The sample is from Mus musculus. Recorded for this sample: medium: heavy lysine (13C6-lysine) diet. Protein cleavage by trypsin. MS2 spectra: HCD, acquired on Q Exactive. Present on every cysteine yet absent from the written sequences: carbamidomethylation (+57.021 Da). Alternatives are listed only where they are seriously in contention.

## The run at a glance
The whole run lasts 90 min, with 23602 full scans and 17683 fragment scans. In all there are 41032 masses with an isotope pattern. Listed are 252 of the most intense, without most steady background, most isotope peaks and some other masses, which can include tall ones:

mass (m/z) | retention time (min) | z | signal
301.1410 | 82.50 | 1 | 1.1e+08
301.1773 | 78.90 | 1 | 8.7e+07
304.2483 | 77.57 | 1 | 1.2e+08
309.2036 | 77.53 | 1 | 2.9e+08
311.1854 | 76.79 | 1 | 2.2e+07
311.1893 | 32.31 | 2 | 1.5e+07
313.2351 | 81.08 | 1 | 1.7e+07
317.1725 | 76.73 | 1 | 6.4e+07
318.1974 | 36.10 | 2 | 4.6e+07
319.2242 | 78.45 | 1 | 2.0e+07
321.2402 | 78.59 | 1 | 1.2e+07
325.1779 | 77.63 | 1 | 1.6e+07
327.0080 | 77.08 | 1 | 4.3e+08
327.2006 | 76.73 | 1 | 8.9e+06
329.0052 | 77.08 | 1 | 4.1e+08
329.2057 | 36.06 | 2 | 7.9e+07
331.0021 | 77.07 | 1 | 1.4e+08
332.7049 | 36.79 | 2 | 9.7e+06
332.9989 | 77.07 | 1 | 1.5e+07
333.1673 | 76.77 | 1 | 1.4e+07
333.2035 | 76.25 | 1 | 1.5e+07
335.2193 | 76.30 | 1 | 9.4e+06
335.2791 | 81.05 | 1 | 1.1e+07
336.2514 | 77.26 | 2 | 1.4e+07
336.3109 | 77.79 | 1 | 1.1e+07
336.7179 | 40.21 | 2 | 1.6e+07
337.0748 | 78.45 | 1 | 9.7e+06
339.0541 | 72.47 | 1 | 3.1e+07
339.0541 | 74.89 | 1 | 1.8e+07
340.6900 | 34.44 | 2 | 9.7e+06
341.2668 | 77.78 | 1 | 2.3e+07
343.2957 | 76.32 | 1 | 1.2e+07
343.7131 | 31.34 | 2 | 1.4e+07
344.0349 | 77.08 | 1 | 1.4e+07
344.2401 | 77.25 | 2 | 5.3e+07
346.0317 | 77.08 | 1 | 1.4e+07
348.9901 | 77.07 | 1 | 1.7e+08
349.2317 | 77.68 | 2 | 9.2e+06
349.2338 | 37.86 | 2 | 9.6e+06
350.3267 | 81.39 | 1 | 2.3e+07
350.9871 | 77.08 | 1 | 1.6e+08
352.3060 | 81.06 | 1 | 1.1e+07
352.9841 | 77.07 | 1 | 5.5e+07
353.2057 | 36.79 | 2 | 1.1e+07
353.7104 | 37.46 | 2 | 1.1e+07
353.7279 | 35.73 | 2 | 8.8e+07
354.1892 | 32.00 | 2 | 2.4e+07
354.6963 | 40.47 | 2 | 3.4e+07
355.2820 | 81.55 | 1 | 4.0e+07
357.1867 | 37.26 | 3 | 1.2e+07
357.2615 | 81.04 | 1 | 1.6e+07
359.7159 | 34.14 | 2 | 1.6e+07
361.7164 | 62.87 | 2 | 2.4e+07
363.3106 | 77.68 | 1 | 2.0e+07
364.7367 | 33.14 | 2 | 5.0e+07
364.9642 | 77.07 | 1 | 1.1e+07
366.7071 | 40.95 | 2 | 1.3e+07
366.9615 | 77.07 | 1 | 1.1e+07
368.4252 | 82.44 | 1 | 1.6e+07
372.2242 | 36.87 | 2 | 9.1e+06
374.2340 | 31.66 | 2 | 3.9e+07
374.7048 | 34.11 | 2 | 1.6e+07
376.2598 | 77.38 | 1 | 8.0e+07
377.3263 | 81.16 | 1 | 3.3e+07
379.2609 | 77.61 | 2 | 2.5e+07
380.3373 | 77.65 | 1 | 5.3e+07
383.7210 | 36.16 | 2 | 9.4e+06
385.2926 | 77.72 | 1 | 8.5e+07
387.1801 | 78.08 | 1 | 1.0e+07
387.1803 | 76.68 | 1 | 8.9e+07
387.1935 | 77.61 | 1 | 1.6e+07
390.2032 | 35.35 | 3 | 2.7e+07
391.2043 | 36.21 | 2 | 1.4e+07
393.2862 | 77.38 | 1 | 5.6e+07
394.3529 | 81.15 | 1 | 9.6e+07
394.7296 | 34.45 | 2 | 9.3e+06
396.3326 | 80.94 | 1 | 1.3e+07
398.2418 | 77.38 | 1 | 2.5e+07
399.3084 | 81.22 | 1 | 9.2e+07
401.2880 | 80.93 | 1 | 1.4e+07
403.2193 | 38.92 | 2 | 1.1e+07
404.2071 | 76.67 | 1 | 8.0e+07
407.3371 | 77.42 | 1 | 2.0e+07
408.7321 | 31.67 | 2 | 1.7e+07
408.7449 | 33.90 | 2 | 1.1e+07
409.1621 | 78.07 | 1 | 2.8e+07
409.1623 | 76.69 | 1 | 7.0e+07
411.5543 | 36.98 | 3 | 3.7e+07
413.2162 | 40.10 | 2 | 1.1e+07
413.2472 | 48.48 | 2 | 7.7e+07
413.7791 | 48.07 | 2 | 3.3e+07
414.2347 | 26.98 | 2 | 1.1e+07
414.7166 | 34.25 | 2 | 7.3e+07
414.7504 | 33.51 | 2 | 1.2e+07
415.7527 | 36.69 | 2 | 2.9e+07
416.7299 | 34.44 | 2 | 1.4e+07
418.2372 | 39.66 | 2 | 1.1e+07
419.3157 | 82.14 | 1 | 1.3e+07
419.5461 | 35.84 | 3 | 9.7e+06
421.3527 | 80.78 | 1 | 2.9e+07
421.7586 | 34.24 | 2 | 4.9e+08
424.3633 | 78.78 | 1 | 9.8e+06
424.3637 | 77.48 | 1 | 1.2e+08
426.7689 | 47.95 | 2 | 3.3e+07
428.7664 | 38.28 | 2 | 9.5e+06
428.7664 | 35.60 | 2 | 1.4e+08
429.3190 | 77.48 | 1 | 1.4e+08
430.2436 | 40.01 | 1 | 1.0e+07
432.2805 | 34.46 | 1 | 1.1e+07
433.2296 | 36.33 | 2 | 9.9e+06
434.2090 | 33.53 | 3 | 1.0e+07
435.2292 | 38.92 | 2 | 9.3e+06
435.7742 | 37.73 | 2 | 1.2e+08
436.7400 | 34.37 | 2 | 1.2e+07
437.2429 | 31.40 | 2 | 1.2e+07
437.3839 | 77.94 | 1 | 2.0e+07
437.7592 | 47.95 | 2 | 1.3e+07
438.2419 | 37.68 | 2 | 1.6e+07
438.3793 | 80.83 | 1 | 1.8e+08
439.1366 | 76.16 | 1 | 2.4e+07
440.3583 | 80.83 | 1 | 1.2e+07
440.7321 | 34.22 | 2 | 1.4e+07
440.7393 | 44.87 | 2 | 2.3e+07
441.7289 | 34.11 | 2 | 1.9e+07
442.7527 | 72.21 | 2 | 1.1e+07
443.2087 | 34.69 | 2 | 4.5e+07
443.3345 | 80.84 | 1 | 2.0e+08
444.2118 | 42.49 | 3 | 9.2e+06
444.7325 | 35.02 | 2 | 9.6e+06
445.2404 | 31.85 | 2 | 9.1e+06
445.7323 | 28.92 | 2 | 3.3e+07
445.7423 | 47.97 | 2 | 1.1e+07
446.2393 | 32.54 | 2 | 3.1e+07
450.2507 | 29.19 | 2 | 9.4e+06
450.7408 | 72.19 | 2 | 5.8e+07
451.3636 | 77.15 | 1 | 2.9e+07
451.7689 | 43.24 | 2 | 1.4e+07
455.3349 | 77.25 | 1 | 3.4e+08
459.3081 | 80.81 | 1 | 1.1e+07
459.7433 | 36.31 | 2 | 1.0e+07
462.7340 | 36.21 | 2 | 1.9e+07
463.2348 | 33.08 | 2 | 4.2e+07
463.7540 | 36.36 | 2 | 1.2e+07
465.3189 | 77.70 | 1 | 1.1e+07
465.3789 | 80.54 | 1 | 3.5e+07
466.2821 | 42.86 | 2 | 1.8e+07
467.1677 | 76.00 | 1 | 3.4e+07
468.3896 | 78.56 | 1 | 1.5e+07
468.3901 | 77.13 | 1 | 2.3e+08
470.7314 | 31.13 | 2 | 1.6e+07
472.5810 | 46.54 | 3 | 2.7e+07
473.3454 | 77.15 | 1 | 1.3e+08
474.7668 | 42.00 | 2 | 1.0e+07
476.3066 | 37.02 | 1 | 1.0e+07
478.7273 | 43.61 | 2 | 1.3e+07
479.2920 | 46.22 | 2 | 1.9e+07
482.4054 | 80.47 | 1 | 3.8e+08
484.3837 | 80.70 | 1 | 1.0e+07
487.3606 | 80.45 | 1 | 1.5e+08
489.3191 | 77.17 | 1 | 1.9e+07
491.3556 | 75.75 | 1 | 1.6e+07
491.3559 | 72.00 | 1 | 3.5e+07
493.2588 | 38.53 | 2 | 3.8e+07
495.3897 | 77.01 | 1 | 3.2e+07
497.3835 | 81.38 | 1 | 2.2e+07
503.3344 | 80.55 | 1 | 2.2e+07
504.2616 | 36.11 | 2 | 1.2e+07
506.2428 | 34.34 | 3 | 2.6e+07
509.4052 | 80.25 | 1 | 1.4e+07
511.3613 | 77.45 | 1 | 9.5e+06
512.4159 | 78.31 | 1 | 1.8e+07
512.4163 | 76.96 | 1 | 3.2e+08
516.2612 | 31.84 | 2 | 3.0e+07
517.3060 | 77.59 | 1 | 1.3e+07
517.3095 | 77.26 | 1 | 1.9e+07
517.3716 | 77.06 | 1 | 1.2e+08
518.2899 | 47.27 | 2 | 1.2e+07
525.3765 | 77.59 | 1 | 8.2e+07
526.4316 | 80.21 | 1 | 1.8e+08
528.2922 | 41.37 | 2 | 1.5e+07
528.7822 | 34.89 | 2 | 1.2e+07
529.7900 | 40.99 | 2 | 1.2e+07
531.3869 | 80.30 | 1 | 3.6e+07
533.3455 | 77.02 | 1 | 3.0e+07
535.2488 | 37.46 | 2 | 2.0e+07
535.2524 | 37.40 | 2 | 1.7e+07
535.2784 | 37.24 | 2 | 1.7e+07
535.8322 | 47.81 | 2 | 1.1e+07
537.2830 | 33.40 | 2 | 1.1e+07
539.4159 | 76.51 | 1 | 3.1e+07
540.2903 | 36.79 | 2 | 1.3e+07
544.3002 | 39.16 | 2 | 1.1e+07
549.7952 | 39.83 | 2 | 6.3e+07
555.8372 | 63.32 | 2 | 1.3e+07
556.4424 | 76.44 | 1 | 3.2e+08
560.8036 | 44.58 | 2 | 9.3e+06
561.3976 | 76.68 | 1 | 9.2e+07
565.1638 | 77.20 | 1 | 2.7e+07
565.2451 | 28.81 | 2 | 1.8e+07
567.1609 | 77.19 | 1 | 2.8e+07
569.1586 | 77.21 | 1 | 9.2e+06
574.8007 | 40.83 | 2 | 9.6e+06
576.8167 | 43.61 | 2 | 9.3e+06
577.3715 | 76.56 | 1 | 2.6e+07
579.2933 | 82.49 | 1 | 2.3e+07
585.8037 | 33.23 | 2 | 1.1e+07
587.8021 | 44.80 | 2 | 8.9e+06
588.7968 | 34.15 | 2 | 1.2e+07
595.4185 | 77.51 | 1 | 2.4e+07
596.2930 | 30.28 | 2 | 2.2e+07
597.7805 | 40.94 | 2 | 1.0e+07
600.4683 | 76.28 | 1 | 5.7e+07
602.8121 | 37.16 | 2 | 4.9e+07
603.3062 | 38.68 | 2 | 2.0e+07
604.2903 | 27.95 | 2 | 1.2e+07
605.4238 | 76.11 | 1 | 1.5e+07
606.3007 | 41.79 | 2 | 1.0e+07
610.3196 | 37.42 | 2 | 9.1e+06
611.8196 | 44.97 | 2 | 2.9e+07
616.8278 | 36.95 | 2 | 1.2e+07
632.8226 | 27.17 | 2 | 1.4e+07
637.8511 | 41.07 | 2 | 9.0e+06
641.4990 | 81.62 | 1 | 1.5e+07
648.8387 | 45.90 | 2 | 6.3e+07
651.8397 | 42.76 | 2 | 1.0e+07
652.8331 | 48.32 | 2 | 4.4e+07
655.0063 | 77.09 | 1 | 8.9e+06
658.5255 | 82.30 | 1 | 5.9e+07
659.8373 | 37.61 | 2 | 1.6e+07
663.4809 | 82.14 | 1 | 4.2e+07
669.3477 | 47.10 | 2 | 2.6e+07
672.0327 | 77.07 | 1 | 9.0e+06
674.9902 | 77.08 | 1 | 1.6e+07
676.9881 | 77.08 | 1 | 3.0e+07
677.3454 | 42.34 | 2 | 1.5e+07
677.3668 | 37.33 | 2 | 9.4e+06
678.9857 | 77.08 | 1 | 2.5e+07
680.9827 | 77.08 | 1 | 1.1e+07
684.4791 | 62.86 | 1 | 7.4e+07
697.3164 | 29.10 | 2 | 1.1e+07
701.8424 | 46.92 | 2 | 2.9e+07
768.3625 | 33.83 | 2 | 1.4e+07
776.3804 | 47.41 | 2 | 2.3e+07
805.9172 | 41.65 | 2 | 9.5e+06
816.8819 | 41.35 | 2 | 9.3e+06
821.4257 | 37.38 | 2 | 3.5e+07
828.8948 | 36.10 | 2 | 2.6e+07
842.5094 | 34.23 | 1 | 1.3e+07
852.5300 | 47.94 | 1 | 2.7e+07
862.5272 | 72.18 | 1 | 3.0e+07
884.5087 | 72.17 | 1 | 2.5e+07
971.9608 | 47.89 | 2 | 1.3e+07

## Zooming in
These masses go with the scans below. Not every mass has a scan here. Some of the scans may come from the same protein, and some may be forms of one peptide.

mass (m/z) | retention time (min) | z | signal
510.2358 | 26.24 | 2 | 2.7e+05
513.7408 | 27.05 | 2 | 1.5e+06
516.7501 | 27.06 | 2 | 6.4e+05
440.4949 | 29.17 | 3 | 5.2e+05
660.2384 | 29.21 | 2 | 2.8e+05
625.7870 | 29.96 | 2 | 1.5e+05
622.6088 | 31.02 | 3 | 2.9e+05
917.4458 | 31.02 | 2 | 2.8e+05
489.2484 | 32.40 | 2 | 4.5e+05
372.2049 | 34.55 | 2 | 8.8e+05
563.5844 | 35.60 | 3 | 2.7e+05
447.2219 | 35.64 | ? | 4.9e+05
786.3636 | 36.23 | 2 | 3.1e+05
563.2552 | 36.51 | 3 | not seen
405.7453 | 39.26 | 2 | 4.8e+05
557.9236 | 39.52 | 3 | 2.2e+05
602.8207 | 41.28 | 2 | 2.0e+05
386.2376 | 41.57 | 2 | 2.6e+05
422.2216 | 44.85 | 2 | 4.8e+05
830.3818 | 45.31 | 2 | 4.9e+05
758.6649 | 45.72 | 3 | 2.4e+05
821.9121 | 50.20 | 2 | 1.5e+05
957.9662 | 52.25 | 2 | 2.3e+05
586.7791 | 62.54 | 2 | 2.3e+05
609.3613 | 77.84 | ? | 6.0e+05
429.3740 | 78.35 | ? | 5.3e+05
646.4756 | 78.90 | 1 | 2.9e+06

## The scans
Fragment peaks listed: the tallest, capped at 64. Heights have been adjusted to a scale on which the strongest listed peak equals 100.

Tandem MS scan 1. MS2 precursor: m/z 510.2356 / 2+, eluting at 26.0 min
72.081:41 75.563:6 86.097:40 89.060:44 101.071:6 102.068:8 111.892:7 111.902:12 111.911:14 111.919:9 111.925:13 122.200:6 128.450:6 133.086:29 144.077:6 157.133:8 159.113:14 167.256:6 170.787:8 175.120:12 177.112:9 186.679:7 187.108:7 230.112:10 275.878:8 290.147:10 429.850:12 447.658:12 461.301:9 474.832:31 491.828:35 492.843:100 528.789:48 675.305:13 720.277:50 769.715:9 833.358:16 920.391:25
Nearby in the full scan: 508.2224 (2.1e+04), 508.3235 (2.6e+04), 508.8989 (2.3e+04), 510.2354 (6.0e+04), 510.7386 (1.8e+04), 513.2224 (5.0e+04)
Fragment ions:
m/z 175.120: y1 +R
m/z 290.147: y2 +D
m/z 720.277: y6
m/z 833.358: y7 +L
m/z 920.391: y8 +S
m/z 187.108: b2 +VS
m/z 159.113: a2
m/z 72.081: imm V
m/z 86.097: imm L/I
Top candidate: VSLAEDDDR
ID confidence: 0.99

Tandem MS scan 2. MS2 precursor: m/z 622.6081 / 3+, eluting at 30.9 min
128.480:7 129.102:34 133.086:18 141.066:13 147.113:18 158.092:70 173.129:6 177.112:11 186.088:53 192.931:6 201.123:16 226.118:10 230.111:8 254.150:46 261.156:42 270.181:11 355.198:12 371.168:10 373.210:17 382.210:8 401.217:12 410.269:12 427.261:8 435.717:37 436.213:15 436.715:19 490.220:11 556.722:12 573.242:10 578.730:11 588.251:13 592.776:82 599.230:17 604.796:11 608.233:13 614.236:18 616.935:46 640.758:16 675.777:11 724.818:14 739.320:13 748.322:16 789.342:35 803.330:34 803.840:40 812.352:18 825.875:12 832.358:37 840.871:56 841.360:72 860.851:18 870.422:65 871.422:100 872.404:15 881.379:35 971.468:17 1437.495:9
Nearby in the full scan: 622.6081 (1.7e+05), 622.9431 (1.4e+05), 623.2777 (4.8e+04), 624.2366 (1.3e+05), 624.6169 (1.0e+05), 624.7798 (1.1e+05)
Fragment ions:
m/z 147.113: y1 +K
m/z 261.156: y2 +N
m/z 748.322: y14++
m/z 812.352: y15++ +Q
m/z 840.871: y16++ +G
m/z 186.088: b2 +NA
m/z 371.168: b4 +GQ
m/z 129.102: y1-H2O
m/z 739.320: y14-H2O++
m/z 803.840: y15-NH3++
m/z 832.358: y16-NH3++
m/z 158.092: a2
m/z 616.935: precursor-NH3+++
Top candidate: NAGQVVSPQSAPACAENK with a calcium ion in place of two protons (+37.947 Da) (unlocalised)
ID confidence: 0.40

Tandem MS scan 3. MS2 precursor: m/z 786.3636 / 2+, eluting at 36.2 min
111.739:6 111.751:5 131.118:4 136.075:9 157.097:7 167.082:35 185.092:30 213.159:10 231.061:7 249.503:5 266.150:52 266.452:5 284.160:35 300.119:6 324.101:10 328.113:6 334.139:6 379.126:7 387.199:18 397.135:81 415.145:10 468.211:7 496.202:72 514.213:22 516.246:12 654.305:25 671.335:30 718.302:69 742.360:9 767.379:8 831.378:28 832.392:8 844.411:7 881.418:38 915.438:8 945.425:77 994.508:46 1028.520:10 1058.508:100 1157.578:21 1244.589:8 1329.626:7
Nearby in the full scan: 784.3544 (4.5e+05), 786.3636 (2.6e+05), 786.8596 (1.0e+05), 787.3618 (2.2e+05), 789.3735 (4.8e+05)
Fragment ions:
m/z 387.199: y3 +M[+15.9949]SK[+6.0201]
m/z 516.246: y4 +E
m/z 718.302: y6 +SD
m/z 831.378: y7 +I
m/z 945.425: y8 +N
m/z 1058.508: y9 +I
m/z 1157.578: y10 +V
m/z 671.335: y12++ +PS
m/z 231.061: b2 +DD
m/z 328.113: b3 +P
m/z 415.145: b4 +S
m/z 514.213: b5 +V
m/z 654.305: y6-CH4SO
m/z 994.508: y9-CH4SO
m/z 397.135: b4-H2O
m/z 496.202: b5-H2O
m/z 300.119: a3
m/z 157.097: internal PS-CO
m/z 167.082: internal PS-H2O
m/z 185.092: internal PS
m/z 213.159: internal VI
m/z 266.150: internal PSV-H2O
m/z 284.160: internal PSV
Top candidate: DDPSVINISDEM[+15.9949]SK[+6.0201]
ID confidence: 0.99

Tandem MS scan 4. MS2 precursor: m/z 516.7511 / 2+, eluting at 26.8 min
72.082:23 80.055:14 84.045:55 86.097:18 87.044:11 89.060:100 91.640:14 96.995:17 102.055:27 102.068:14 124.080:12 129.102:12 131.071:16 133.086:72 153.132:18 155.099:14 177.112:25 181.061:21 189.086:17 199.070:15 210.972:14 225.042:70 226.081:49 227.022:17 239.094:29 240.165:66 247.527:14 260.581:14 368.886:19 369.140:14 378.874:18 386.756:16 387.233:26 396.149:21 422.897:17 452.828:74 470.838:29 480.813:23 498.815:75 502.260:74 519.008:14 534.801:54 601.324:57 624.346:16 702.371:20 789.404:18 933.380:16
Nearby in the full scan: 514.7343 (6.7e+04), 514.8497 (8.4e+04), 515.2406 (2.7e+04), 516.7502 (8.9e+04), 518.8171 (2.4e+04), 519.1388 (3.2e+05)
Fragment ions:
m/z 153.132: y1 +K[+6.0201]
m/z 240.165: y2 +S
m/z 387.233: y3 +F
m/z 502.260: y4 +D
m/z 601.324: y5 +V
m/z 702.371: y6 +T
m/z 789.404: y7 +S
m/z 226.081: b2-H2O
m/z 102.055: a1
m/z 72.082: imm V
m/z 84.045: imm E-H2O
Top candidate: ENSTVDFSK[+6.0201]
ID confidence: 0.99

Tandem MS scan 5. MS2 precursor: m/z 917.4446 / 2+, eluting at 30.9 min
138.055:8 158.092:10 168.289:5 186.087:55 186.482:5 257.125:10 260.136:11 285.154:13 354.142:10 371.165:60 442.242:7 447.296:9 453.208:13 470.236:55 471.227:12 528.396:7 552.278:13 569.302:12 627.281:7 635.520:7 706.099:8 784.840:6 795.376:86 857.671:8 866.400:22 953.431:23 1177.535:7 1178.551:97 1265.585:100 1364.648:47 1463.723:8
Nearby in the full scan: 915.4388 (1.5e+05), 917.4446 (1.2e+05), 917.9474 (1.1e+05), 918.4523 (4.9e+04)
Fragment ions:
m/z 627.281: y5
m/z 795.376: y7 +PA
m/z 866.400: y8 +A
m/z 953.431: y9 +S
m/z 1178.551: y11 +PQ
m/z 1265.585: y12 +S
m/z 1364.648: y13 +V
m/z 1463.723: y14 +V
m/z 186.087: b2 +NA
m/z 371.165: b4 +GQ
m/z 470.236: b5 +V
m/z 569.302: b6 +V
m/z 354.142: b4-NH3
m/z 453.208: b5-NH3
m/z 552.278: b6-NH3
m/z 158.092: a2
m/z 442.242: a5
m/z 257.125: internal AGQ
m/z 285.154: internal GQV
Top candidate: NAGQVVSPQSAPACAENK[+6.0201]
ID confidence: 0.99

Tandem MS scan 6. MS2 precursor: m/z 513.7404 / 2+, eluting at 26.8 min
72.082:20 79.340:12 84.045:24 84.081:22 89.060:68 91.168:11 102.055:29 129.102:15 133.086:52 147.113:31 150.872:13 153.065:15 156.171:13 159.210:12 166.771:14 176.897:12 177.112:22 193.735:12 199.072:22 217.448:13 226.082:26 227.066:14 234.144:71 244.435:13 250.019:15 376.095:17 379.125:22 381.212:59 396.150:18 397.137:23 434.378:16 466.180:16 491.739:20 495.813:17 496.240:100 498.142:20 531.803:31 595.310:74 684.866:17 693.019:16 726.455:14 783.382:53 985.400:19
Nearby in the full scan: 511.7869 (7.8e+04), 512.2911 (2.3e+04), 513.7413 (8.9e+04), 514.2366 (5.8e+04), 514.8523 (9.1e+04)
Compared with scan 4, this peptide measures about 6.02 Da lighter. Shifted by that mass: that scan's y1 to 147.113, y2 to 234.144, y3 to 381.212, y4 to 496.240, y5 to 595.310.
Fragment ions:
m/z 147.113: y1 +K
m/z 234.144: y2 +S
m/z 381.212: y3 +F
m/z 496.240: y4 +D
m/z 595.310: y5 +V
m/z 783.382: y7 +ST
m/z 129.102: y1-H2O
m/z 226.082: b2-H2O
m/z 227.066: b2-NH3
m/z 102.055: a1
m/z 72.082: imm V
m/z 84.045: imm E-H2O
m/z 84.081: imm K-NH3
Top candidate: ENSTVDFSK
ID confidence: 0.99

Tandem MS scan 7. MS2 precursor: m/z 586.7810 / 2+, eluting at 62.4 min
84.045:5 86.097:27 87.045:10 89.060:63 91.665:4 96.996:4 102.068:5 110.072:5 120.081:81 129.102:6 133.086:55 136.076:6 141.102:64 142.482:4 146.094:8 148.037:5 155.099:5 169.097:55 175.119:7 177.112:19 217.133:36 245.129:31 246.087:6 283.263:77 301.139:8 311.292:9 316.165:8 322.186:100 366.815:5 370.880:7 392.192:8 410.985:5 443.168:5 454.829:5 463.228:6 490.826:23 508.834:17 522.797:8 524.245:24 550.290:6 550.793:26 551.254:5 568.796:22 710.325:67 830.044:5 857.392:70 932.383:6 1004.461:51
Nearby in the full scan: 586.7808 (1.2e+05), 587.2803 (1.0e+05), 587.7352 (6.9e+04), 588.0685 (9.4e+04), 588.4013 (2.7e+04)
Fragment ions:
m/z 175.119: y1 +R
m/z 322.186: y2 +F
m/z 524.245: y4 +SD
m/z 710.325: y5 +W
m/z 857.392: y6 +F
m/z 1004.461: y7 +F
m/z 169.097: b2 +AP
m/z 316.165: b3 +F
m/z 463.228: b4 +F
m/z 141.102: a2
m/z 217.133: internal PF-CO
m/z 245.129: internal PF
m/z 120.081: imm F
Top candidate: APFFWSDFR
ID confidence: 0.99

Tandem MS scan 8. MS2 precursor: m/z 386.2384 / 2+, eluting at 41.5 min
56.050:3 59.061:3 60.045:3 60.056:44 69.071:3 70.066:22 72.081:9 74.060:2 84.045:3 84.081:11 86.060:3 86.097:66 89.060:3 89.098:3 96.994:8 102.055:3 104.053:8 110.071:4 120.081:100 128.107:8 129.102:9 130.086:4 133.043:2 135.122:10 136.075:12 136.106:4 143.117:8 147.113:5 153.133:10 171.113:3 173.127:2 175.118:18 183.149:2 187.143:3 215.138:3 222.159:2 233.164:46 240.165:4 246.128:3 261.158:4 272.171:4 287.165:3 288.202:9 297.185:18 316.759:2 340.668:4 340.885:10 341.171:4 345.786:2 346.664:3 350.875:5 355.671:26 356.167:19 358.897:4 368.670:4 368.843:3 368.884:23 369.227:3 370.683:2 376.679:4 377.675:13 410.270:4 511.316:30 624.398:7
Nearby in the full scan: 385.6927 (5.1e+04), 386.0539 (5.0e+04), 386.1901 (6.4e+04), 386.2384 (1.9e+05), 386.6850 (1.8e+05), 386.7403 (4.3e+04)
Fragment ions:
m/z 153.133: y1 +K[+6.0201]
m/z 240.165: y2 +S
m/z 297.185: y3 +G
m/z 410.270: y4 +L
m/z 511.316: y5 +T
m/z 624.398: y6 +L
m/z 261.158: b2 +FL
m/z 135.122: y1-H2O
m/z 136.106: y1-NH3
m/z 233.164: a2
m/z 143.117: internal LG-CO
m/z 171.113: internal LG
m/z 187.143: internal LT-CO
m/z 215.138: internal LT
m/z 60.045: imm S
m/z 74.060: imm T
m/z 86.097: imm L/I
m/z 120.081: imm F
Top candidate: FLTLGSK[+6.0201]
ID confidence: 0.99

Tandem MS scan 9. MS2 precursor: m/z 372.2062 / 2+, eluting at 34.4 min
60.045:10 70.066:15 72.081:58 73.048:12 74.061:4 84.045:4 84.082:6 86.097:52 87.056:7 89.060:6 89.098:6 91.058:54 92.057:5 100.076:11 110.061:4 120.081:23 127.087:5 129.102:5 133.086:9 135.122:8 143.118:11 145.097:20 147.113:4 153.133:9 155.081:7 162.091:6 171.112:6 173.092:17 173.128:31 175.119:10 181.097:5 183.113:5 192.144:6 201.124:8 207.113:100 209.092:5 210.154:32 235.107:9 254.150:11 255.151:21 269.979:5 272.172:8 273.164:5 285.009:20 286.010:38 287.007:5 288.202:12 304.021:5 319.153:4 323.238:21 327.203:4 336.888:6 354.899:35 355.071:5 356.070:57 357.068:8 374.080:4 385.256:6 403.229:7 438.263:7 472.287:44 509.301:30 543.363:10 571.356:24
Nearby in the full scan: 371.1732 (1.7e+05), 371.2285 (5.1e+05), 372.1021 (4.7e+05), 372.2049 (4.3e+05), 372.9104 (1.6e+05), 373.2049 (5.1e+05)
Fragment ions:
m/z 153.133: y1 +K[+6.0201]
m/z 210.154: y2 +G
m/z 323.238: y3 +I
m/z 438.263: y4 +D
m/z 509.301: y5 +A
m/z 235.107: b2 +SF
m/z 135.122: y1-H2O
m/z 192.144: y2-H2O
m/z 60.045: a1
m/z 207.113: a2
m/z 86.097: imm L/I
m/z 120.081: imm F
Top candidate: SFADIGK[+6.0201]
ID confidence: 0.80

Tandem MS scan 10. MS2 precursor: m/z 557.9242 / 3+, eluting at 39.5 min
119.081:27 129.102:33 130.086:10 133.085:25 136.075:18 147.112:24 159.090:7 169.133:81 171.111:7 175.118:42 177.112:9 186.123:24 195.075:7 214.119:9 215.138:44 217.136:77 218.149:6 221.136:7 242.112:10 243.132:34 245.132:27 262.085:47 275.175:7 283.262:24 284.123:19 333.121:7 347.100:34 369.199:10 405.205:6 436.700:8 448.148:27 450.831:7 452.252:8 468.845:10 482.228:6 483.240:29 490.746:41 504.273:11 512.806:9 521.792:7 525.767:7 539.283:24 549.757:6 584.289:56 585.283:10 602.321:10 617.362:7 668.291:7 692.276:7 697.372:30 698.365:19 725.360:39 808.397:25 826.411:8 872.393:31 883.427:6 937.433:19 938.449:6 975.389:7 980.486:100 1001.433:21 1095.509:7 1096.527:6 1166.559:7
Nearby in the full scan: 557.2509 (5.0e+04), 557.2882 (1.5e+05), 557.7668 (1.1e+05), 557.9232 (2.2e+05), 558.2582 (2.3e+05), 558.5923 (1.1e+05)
Fragment ions:
m/z 175.118: y1 +R
m/z 369.199: y3 +GH
m/z 483.240: y4 +N
m/z 584.289: y5 +T
m/z 697.372: y6 +I
m/z 826.411: y7 +E
m/z 883.427: y8 +G
m/z 980.486: y9 +P
m/z 490.746: y9++
m/z 1095.509: y10 +D
m/z 1166.559: y11 +A
m/z 245.132: b2 +IM
m/z 692.276: b6
m/z 975.389: b9 +PGE
m/z 808.397: y7-H2O
m/z 405.205: y7-NH3++
m/z 482.228: y9-NH3++
m/z 217.136: a2
m/z 284.123: internal ADP
m/z 333.121: internal TCA
m/z 347.100: internal CAD
m/z 448.148: internal TCAD
Top candidate: IMTCADPGEITNGHR
ID confidence: 0.99
Further peaks fit a co-eluting peptide: IEM[+15.9949]WSYAAK/2 at m/z 557.77, with y1 147.112, y2 218.149, b2 243.132, y4 452.252, y5 539.283, y6 725.360, y7 872.393, y8 1001.433

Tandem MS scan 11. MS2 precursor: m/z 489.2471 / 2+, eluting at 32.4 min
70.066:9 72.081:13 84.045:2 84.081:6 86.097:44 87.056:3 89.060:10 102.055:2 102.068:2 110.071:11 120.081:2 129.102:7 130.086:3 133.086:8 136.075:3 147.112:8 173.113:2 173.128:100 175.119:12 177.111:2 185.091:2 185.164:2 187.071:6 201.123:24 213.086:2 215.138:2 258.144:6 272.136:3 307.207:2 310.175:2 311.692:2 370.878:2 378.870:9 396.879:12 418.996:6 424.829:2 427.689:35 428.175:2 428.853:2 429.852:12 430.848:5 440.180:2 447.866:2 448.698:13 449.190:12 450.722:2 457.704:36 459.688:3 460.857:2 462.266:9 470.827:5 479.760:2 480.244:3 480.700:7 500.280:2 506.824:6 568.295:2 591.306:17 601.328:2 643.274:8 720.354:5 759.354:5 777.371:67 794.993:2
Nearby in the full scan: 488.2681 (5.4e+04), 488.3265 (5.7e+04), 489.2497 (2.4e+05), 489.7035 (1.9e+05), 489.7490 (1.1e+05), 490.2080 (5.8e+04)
Fragment ions:
m/z 175.119: y1 +R
m/z 462.266: y4 +SLS
m/z 591.306: y5 +E
m/z 720.354: y6 +E
m/z 777.371: y7 +G
m/z 201.123: b2 +SL
m/z 258.144: b3 +G
m/z 759.354: y7-H2O
m/z 173.128: a2
m/z 480.244: precursor-H2O++
m/z 187.071: internal GE
m/z 84.045: imm E-H2O
m/z 86.097: imm L/I
m/z 102.055: imm E
Top candidate: SLGEESLSR
ID confidence: 0.99

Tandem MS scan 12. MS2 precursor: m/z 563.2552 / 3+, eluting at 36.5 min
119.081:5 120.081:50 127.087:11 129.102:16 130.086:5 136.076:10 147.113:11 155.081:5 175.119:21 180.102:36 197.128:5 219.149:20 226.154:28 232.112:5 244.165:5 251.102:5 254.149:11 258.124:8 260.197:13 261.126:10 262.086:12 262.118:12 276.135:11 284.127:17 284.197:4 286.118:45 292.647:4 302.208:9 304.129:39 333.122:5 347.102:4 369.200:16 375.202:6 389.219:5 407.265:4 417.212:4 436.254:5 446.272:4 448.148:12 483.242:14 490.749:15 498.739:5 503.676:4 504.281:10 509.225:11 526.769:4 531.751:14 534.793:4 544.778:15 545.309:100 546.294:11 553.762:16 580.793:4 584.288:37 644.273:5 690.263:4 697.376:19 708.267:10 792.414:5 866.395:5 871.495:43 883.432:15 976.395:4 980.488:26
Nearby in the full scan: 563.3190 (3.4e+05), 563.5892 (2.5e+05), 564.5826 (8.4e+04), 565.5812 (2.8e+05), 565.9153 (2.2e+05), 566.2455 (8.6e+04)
Against scan 10, the neutral mass is about 15.99 Da heavier. The peaks in common include scan 10's y1, y3, y4, y5, y6, y8, y9 and y9++. Shifted by that mass: scan 10's b2 to 261.126, b6 to 708.267.
Fragment ions:
m/z 175.119: y1 +R
m/z 369.200: y3 +GH
m/z 483.242: y4 +N
m/z 584.288: y5 +T
m/z 292.647: y5++
m/z 697.376: y6 +I
m/z 883.432: y8 +GE
m/z 980.488: y9 +P
m/z 490.749: y9++
m/z 261.126: b2 +IM[+15.9949]
m/z 708.267: b6
m/z 197.128: b2-CH4SO
m/z 644.273: b6-CH4SO
m/z 690.263: b6-H2O
m/z 333.122: internal TCA
m/z 347.102: internal CAD
m/z 448.148: internal TCAD
Top candidate: IM[+15.9949]TCADPGEITNGHR
ID confidence: 0.99

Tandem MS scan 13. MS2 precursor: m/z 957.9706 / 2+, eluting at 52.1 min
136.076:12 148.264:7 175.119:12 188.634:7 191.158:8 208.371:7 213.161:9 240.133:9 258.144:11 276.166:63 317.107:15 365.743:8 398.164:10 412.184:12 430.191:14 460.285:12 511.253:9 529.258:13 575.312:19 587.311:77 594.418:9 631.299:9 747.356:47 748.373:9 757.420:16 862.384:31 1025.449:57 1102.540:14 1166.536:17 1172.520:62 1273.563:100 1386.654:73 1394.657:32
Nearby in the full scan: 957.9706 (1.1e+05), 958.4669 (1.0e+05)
Fragment ions:
m/z 175.119: y1 +R
m/z 460.285: y4 +LTA
m/z 575.312: y5 +D
m/z 747.356: y7 +GD
m/z 862.384: y8 +D
m/z 1025.449: y9 +Y
m/z 1172.520: y10 +F
m/z 1273.563: y11 +T
m/z 1386.654: y12 +L
m/z 258.144: b3 +IGS
m/z 430.191: b5 +GD
m/z 529.258: b6 +V
m/z 240.133: b3-H2O
m/z 412.184: b5-H2O
m/z 511.253: b6-H2O
m/z 213.161: internal VL
m/z 317.107: internal GSGD
m/z 136.076: imm Y
Top candidate: IGSGDVLTFYDGDDLTAR
ID confidence: 0.90

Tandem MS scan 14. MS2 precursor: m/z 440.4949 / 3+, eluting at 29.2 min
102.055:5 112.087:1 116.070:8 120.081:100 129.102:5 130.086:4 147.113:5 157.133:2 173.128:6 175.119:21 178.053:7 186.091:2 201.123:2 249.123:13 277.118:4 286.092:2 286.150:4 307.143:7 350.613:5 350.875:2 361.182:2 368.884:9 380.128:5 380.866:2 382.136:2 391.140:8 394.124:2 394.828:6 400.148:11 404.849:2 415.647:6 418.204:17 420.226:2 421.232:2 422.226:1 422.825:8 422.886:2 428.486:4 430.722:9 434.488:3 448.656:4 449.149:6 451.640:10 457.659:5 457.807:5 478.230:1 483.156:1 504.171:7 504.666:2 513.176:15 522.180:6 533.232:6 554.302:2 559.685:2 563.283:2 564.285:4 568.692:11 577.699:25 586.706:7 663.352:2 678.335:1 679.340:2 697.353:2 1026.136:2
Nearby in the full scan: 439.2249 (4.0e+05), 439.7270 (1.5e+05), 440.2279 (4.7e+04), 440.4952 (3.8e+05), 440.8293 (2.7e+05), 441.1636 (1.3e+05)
Fragment ions:
m/z 175.119: y1 +R
m/z 361.182: y3 +GE
m/z 418.204: y4 +G
m/z 533.232: y5 +D
m/z 350.613: y6++ +E[+37.9469]
m/z 400.148: y7++ +V
m/z 457.659: y8++ +D
m/z 522.180: y9++ +E
m/z 586.706: y10++ +E
m/z 277.118: b2 +FE
m/z 286.150: y2-H2O
m/z 391.140: y7-H2O++
m/z 448.656: y8-H2O++
m/z 449.149: y8-NH3++
m/z 513.176: y9-H2O++
m/z 577.699: y10-H2O++
m/z 249.123: a2
m/z 434.488: precursor-H2O+++
m/z 102.055: imm E
m/z 112.087: imm R-NH3
m/z 120.081: imm F
Top candidate: FEEDVEDGGER with a calcium ion in place of two protons (+37.947 Da); the site is not settled
ID confidence: 0.90

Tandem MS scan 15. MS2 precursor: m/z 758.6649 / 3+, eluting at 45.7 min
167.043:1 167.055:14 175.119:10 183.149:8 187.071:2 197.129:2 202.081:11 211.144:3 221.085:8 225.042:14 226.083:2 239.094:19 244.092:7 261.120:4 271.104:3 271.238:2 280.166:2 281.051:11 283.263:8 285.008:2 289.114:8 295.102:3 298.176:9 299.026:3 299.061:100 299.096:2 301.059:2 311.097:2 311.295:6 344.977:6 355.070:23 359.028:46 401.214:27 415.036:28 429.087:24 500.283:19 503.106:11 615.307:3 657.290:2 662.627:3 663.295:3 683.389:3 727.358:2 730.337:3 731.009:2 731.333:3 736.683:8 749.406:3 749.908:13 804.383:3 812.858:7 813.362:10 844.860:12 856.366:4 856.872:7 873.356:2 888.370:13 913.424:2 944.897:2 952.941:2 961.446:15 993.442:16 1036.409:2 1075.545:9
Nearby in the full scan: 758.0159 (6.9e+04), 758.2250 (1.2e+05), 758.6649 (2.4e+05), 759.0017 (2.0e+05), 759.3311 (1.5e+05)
Fragment ions:
m/z 175.119: y1 +R
m/z 401.214: y3 +PE
m/z 500.283: y4 +V
m/z 615.307: y5 +D
m/z 730.337: y6 +D
m/z 844.860: y14++
m/z 888.370: y15++ +S
m/z 993.442: y17++ +PL
m/z 202.081: b3 +SGG
m/z 289.114: b4 +S
m/z 812.858: y14-CH4SO++
m/z 961.446: y17-CH4SO++
m/z 271.104: b4-H2O
m/z 261.120: a4
m/z 280.166: internal SPL-H2O
m/z 298.176: internal SPL
m/z 813.362: y14-CH4SO++ M+1
Top candidate: SGGSPLSPVIYDSDM[+15.9949]DDVPER + a sodium ion in place of a proton (+21.982 Da) (site open)
ID confidence: 0.40

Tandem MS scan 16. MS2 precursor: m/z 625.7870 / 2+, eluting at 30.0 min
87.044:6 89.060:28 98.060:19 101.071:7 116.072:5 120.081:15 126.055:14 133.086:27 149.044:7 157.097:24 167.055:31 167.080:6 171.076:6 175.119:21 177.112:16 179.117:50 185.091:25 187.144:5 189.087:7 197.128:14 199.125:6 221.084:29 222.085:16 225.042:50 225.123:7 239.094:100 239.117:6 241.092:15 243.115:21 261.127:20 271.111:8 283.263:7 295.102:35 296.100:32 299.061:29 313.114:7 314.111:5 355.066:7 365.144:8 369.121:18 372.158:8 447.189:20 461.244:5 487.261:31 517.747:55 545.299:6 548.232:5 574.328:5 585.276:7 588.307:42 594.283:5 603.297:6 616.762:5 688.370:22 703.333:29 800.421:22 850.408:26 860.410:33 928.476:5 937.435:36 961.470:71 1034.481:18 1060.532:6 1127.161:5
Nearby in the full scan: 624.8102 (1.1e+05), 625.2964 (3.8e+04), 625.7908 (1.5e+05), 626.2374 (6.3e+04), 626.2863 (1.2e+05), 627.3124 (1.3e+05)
Fragment ions:
m/z 175.119: y1 +R
m/z 487.261: y4 +PSQ
m/z 588.307: y5 +T
m/z 703.333: y6 +D
m/z 850.408: y7 +F
m/z 937.435: y8 +S
m/z 1034.481: y9 +P
m/z 517.747: y9++
m/z 548.232: b5
m/z 189.087: a2
m/z 447.189: internal PSFD
m/z 101.071: imm Q
m/z 120.081: imm F
Top candidate: ESPSFDTPSQR
ID confidence: 0.99

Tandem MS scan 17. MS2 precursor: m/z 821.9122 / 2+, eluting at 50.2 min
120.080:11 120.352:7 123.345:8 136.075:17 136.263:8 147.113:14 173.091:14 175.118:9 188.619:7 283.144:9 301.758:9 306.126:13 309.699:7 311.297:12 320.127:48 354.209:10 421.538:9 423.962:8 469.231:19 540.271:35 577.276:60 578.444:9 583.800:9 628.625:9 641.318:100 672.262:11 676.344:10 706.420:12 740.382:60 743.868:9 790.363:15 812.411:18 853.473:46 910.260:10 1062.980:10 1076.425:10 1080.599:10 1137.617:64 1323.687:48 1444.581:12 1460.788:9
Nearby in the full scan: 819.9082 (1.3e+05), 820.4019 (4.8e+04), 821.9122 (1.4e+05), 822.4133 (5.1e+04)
Fragment ions:
m/z 354.209: y3 +NSK[+6.0201]
m/z 469.231: y4 +D
m/z 540.271: y5 +A
m/z 641.318: y6 +T
m/z 740.382: y7 +V
m/z 853.473: y8 +L
m/z 1080.599: y10 +NL
m/z 1137.617: y11 +G
m/z 1323.687: y12 +W
m/z 173.091: b2 +TA
m/z 320.127: b3 +M[+15.9949]
m/z 790.363: b7
Top candidate: TAM[+15.9949]WGNLLVTADNSK[+6.0201]
ID confidence: 0.99

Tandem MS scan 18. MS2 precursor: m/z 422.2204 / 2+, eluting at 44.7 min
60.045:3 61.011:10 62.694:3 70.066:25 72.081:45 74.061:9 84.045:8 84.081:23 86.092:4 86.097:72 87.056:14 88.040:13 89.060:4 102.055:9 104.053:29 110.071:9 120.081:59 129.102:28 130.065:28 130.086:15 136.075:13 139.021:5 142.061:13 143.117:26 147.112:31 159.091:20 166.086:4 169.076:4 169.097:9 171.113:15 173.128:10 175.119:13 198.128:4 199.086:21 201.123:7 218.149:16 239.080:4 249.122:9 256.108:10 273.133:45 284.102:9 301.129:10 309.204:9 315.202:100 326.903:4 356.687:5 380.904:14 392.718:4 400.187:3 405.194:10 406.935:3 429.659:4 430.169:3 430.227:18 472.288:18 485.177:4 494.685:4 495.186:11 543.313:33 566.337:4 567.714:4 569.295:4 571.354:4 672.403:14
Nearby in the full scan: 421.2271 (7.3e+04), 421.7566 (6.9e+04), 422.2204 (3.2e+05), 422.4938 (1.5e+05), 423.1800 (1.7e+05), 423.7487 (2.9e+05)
Fragment ions:
m/z 147.112: y1 +K
m/z 218.149: y2 +A
m/z 315.202: y3 +P
m/z 430.227: y4 +D
m/z 543.313: y5 +L
m/z 301.129: b2 +NW
m/z 129.102: y1-H2O
m/z 130.086: y1-NH3
m/z 201.123: y2-NH3
m/z 356.687: y6-NH3++
m/z 284.102: b2-NH3
m/z 87.056: a1
m/z 273.133: a2
m/z 169.097: internal PA
m/z 70.066: imm P
m/z 84.081: imm K-NH3
m/z 86.097: imm L/I
m/z 88.040: imm D
m/z 159.091: imm W
Top candidate: NWLDPAK
ID confidence: 0.99

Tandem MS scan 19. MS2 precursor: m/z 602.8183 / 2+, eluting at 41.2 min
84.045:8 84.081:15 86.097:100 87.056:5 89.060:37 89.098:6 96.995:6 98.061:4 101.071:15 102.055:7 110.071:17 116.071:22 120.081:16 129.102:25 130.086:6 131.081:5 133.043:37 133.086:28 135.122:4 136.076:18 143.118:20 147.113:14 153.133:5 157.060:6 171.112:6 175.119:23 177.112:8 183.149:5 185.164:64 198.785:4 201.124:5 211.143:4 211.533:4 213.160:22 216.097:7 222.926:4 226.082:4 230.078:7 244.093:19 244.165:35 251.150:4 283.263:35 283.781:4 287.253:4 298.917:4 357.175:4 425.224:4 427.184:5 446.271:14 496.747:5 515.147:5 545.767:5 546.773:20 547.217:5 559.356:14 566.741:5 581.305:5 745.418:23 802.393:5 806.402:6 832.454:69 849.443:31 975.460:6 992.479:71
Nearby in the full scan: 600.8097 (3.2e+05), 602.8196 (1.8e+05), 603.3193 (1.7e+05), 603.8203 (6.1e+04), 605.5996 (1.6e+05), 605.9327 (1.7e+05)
Fragment ions:
m/z 175.119: y1 +R
m/z 446.271: y4 +SLA
m/z 559.356: y5 +L
m/z 745.418: y7 +GE
m/z 832.454: y8 +S
m/z 992.479: y9 +C
m/z 496.747: y9++
m/z 213.160: b2 +LV
m/z 975.460: y9-NH3
m/z 185.164: a2
m/z 201.124: internal LS
m/z 84.045: imm E-H2O
m/z 86.097: imm L/I
m/z 102.055: imm E
m/z 133.043: imm C(cam)
Top candidate: LVCSGELSLAR
ID confidence: 0.99

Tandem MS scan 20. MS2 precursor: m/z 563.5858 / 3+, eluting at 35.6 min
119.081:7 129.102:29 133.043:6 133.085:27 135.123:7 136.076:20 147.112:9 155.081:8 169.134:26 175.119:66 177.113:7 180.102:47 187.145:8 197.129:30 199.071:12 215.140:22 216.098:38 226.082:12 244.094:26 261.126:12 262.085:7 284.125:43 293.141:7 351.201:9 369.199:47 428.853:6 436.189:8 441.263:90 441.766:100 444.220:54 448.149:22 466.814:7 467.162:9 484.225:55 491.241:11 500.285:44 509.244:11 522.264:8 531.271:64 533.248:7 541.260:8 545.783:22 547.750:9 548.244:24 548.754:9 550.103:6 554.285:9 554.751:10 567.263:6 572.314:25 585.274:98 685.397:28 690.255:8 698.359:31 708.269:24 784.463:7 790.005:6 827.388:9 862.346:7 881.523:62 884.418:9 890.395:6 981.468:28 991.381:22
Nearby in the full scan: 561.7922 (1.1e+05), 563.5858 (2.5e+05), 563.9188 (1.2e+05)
Against scan 12, this peptide measures about 0.99 Da heavier. The peaks in common include scan 12's b2, b6, y1 and y3. Shifted by that mass, divided by the ion's charge: scan 12's y4 to 484.225, y5 to 585.274, y5++ to 293.141, y6 to 698.359, y8 to 884.418.
Fragment ions:
m/z 175.119: y1 +R
m/z 369.199: y3 +GH
m/z 484.225: y4 +N[+0.9840]
m/z 585.274: y5 +T
m/z 293.141: y5++
m/z 698.359: y6 +I
m/z 884.418: y8 +GE
m/z 981.468: y9 +P
m/z 491.241: y9++
m/z 548.754: y10++ +D
m/z 261.126: b2 +IM[+15.9949]
m/z 708.269: b6
m/z 862.346: b8 +PG
m/z 991.381: b9 +E
m/z 567.263: y5-H2O
m/z 197.129: b2-CH4SO
m/z 690.255: b6-H2O
m/z 284.125: internal ADP
m/z 448.149: internal TCAD
m/z 133.043: imm C(cam)
Top candidate: IM[+15.9949]TCADPGEITN[+0.9840]GHR
ID confidence: 0.99

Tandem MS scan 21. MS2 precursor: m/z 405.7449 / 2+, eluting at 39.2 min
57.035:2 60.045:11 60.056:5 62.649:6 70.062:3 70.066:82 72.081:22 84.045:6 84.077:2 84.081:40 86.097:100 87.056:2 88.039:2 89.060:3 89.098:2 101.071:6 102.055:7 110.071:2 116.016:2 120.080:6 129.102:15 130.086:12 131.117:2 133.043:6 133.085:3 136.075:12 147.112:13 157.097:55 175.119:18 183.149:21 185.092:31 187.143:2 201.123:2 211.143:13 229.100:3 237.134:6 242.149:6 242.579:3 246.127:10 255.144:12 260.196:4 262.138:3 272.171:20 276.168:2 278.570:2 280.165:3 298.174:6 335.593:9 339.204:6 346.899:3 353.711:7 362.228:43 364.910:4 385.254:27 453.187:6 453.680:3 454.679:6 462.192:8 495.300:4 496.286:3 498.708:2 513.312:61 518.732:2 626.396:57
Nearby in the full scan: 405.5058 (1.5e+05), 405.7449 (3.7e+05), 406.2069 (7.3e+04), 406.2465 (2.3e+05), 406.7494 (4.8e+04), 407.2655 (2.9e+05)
Fragment ions:
m/z 175.119: y1 +R
m/z 272.171: y2 +P
m/z 385.254: y3 +L
m/z 513.312: y4 +Q
m/z 626.396: y5 +L
m/z 362.228: y6++ +P
m/z 185.092: b2 +SP
m/z 298.174: b3 +L
m/z 255.144: y2-NH3
m/z 495.300: y4-H2O
m/z 496.286: y4-NH3
m/z 353.711: y6-NH3++
m/z 280.165: b3-H2O
m/z 60.045: a1
m/z 157.097: a2
m/z 183.149: internal PL-CO
m/z 211.143: internal PL
m/z 242.149: internal LQ
m/z 339.204: internal PLQ
m/z 70.066: imm P
m/z 84.045: imm Q-NH3
m/z 86.097: imm L/I
m/z 101.071: imm Q
Top candidate: SPLQLPR
ID confidence: 0.99

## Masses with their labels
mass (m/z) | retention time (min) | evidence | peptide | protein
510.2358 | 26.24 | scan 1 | VSLAEDDDR | Sez6
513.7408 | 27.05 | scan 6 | ENSTVDFSK | Slc4a10 (or a close relative)
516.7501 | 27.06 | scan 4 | ENSTVDFSK[+6.0201] | Slc4a10 (or a close relative)
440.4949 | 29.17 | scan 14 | FEEDVEDGGER plus a calcium ion in place of two protons (+37.947 Da), site not determined | Slc4a10 (or a close relative)
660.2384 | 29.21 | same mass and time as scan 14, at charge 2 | FEEDVEDGGER and a calcium ion in place of two protons (+37.947 Da), position not fixed by the fragments | Slc4a10 (or a close relative)
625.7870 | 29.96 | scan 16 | ESPSFDTPSQR | Slc4a10
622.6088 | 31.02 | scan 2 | NAGQVVSPQSAPACAENK with a calcium ion in place of two protons (+37.947 Da) (unlocalised) (only a guess) | Slc4a10, if the peptide is right
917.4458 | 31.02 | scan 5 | NAGQVVSPQSAPACAENK[+6.0201] | Slc4a10
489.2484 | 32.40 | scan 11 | SLGEESLSR | Plcb3
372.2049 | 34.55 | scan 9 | SFADIGK[+6.0201] (uncertain) | Slc4a10 (or a close relative), if the peptide is right
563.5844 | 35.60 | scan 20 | IM[+15.9949]TCADPGEITN[+0.9840]GHR | Sez6l2
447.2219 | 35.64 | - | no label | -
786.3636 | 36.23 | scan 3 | DDPSVINISDEM[+15.9949]SK[+6.0201] | Slc4a10
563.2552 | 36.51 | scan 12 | IM[+15.9949]TCADPGEITNGHR | Sez6l2
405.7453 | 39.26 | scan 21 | SPLQLPR | Sez6
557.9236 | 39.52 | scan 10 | IMTCADPGEITNGHR | Sez6l2
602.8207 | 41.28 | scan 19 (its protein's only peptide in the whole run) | LVCSGELSLAR | Rapgef1 (rests on one peptide)
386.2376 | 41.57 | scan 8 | FLTLGSK[+6.0201] | Epb41l3 (or a close relative)
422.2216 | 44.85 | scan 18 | NWLDPAK | Epb41l3 (or a close relative)
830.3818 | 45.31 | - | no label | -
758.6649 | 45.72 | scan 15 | SGGSPLSPVIYDSDM[+15.9949]DDVPER, carrying a sodium ion in place of a proton (+21.982 Da) at an undetermined site (only a guess) | Sez6l2, if the peptide is right
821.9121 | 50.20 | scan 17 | TAM[+15.9949]WGNLLVTADNSK[+6.0201] | Slc4a10
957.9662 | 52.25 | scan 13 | IGSGDVLTFYDGDDLTAR | Sez6
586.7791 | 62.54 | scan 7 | APFFWSDFR | Slc4a10
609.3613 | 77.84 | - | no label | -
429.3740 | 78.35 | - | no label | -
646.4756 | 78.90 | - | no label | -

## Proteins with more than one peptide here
- Scans 1, 13 and 21: 3 peptides of Seizure protein 6 (Sez6, Q7TSK2). These scans cover residues 459-467, 637-654 and 952-958 of its 991 residues.
- Scans 3, 4, 5, 6, 7, 14, 16 and 17: 7 peptides of Sodium-driven chloride bicarbonate exchanger (Slc4a10, Q5DTL9). These scans cover residues 88-98, 143-153, 255-272, 278-286, 494-502 and 1077-1105 of its 1118 residues. 2 of the peptides could also come from a close relative. Scans 2 and 9 may belong here too.
- Scans 8 and 18: 2 peptides of Band 4.1-like protein 3 (Epb41l3, Q9WV92). These scans cover residues 171-177 and 407-413 of its 929 residues. Each could also come from a close relative.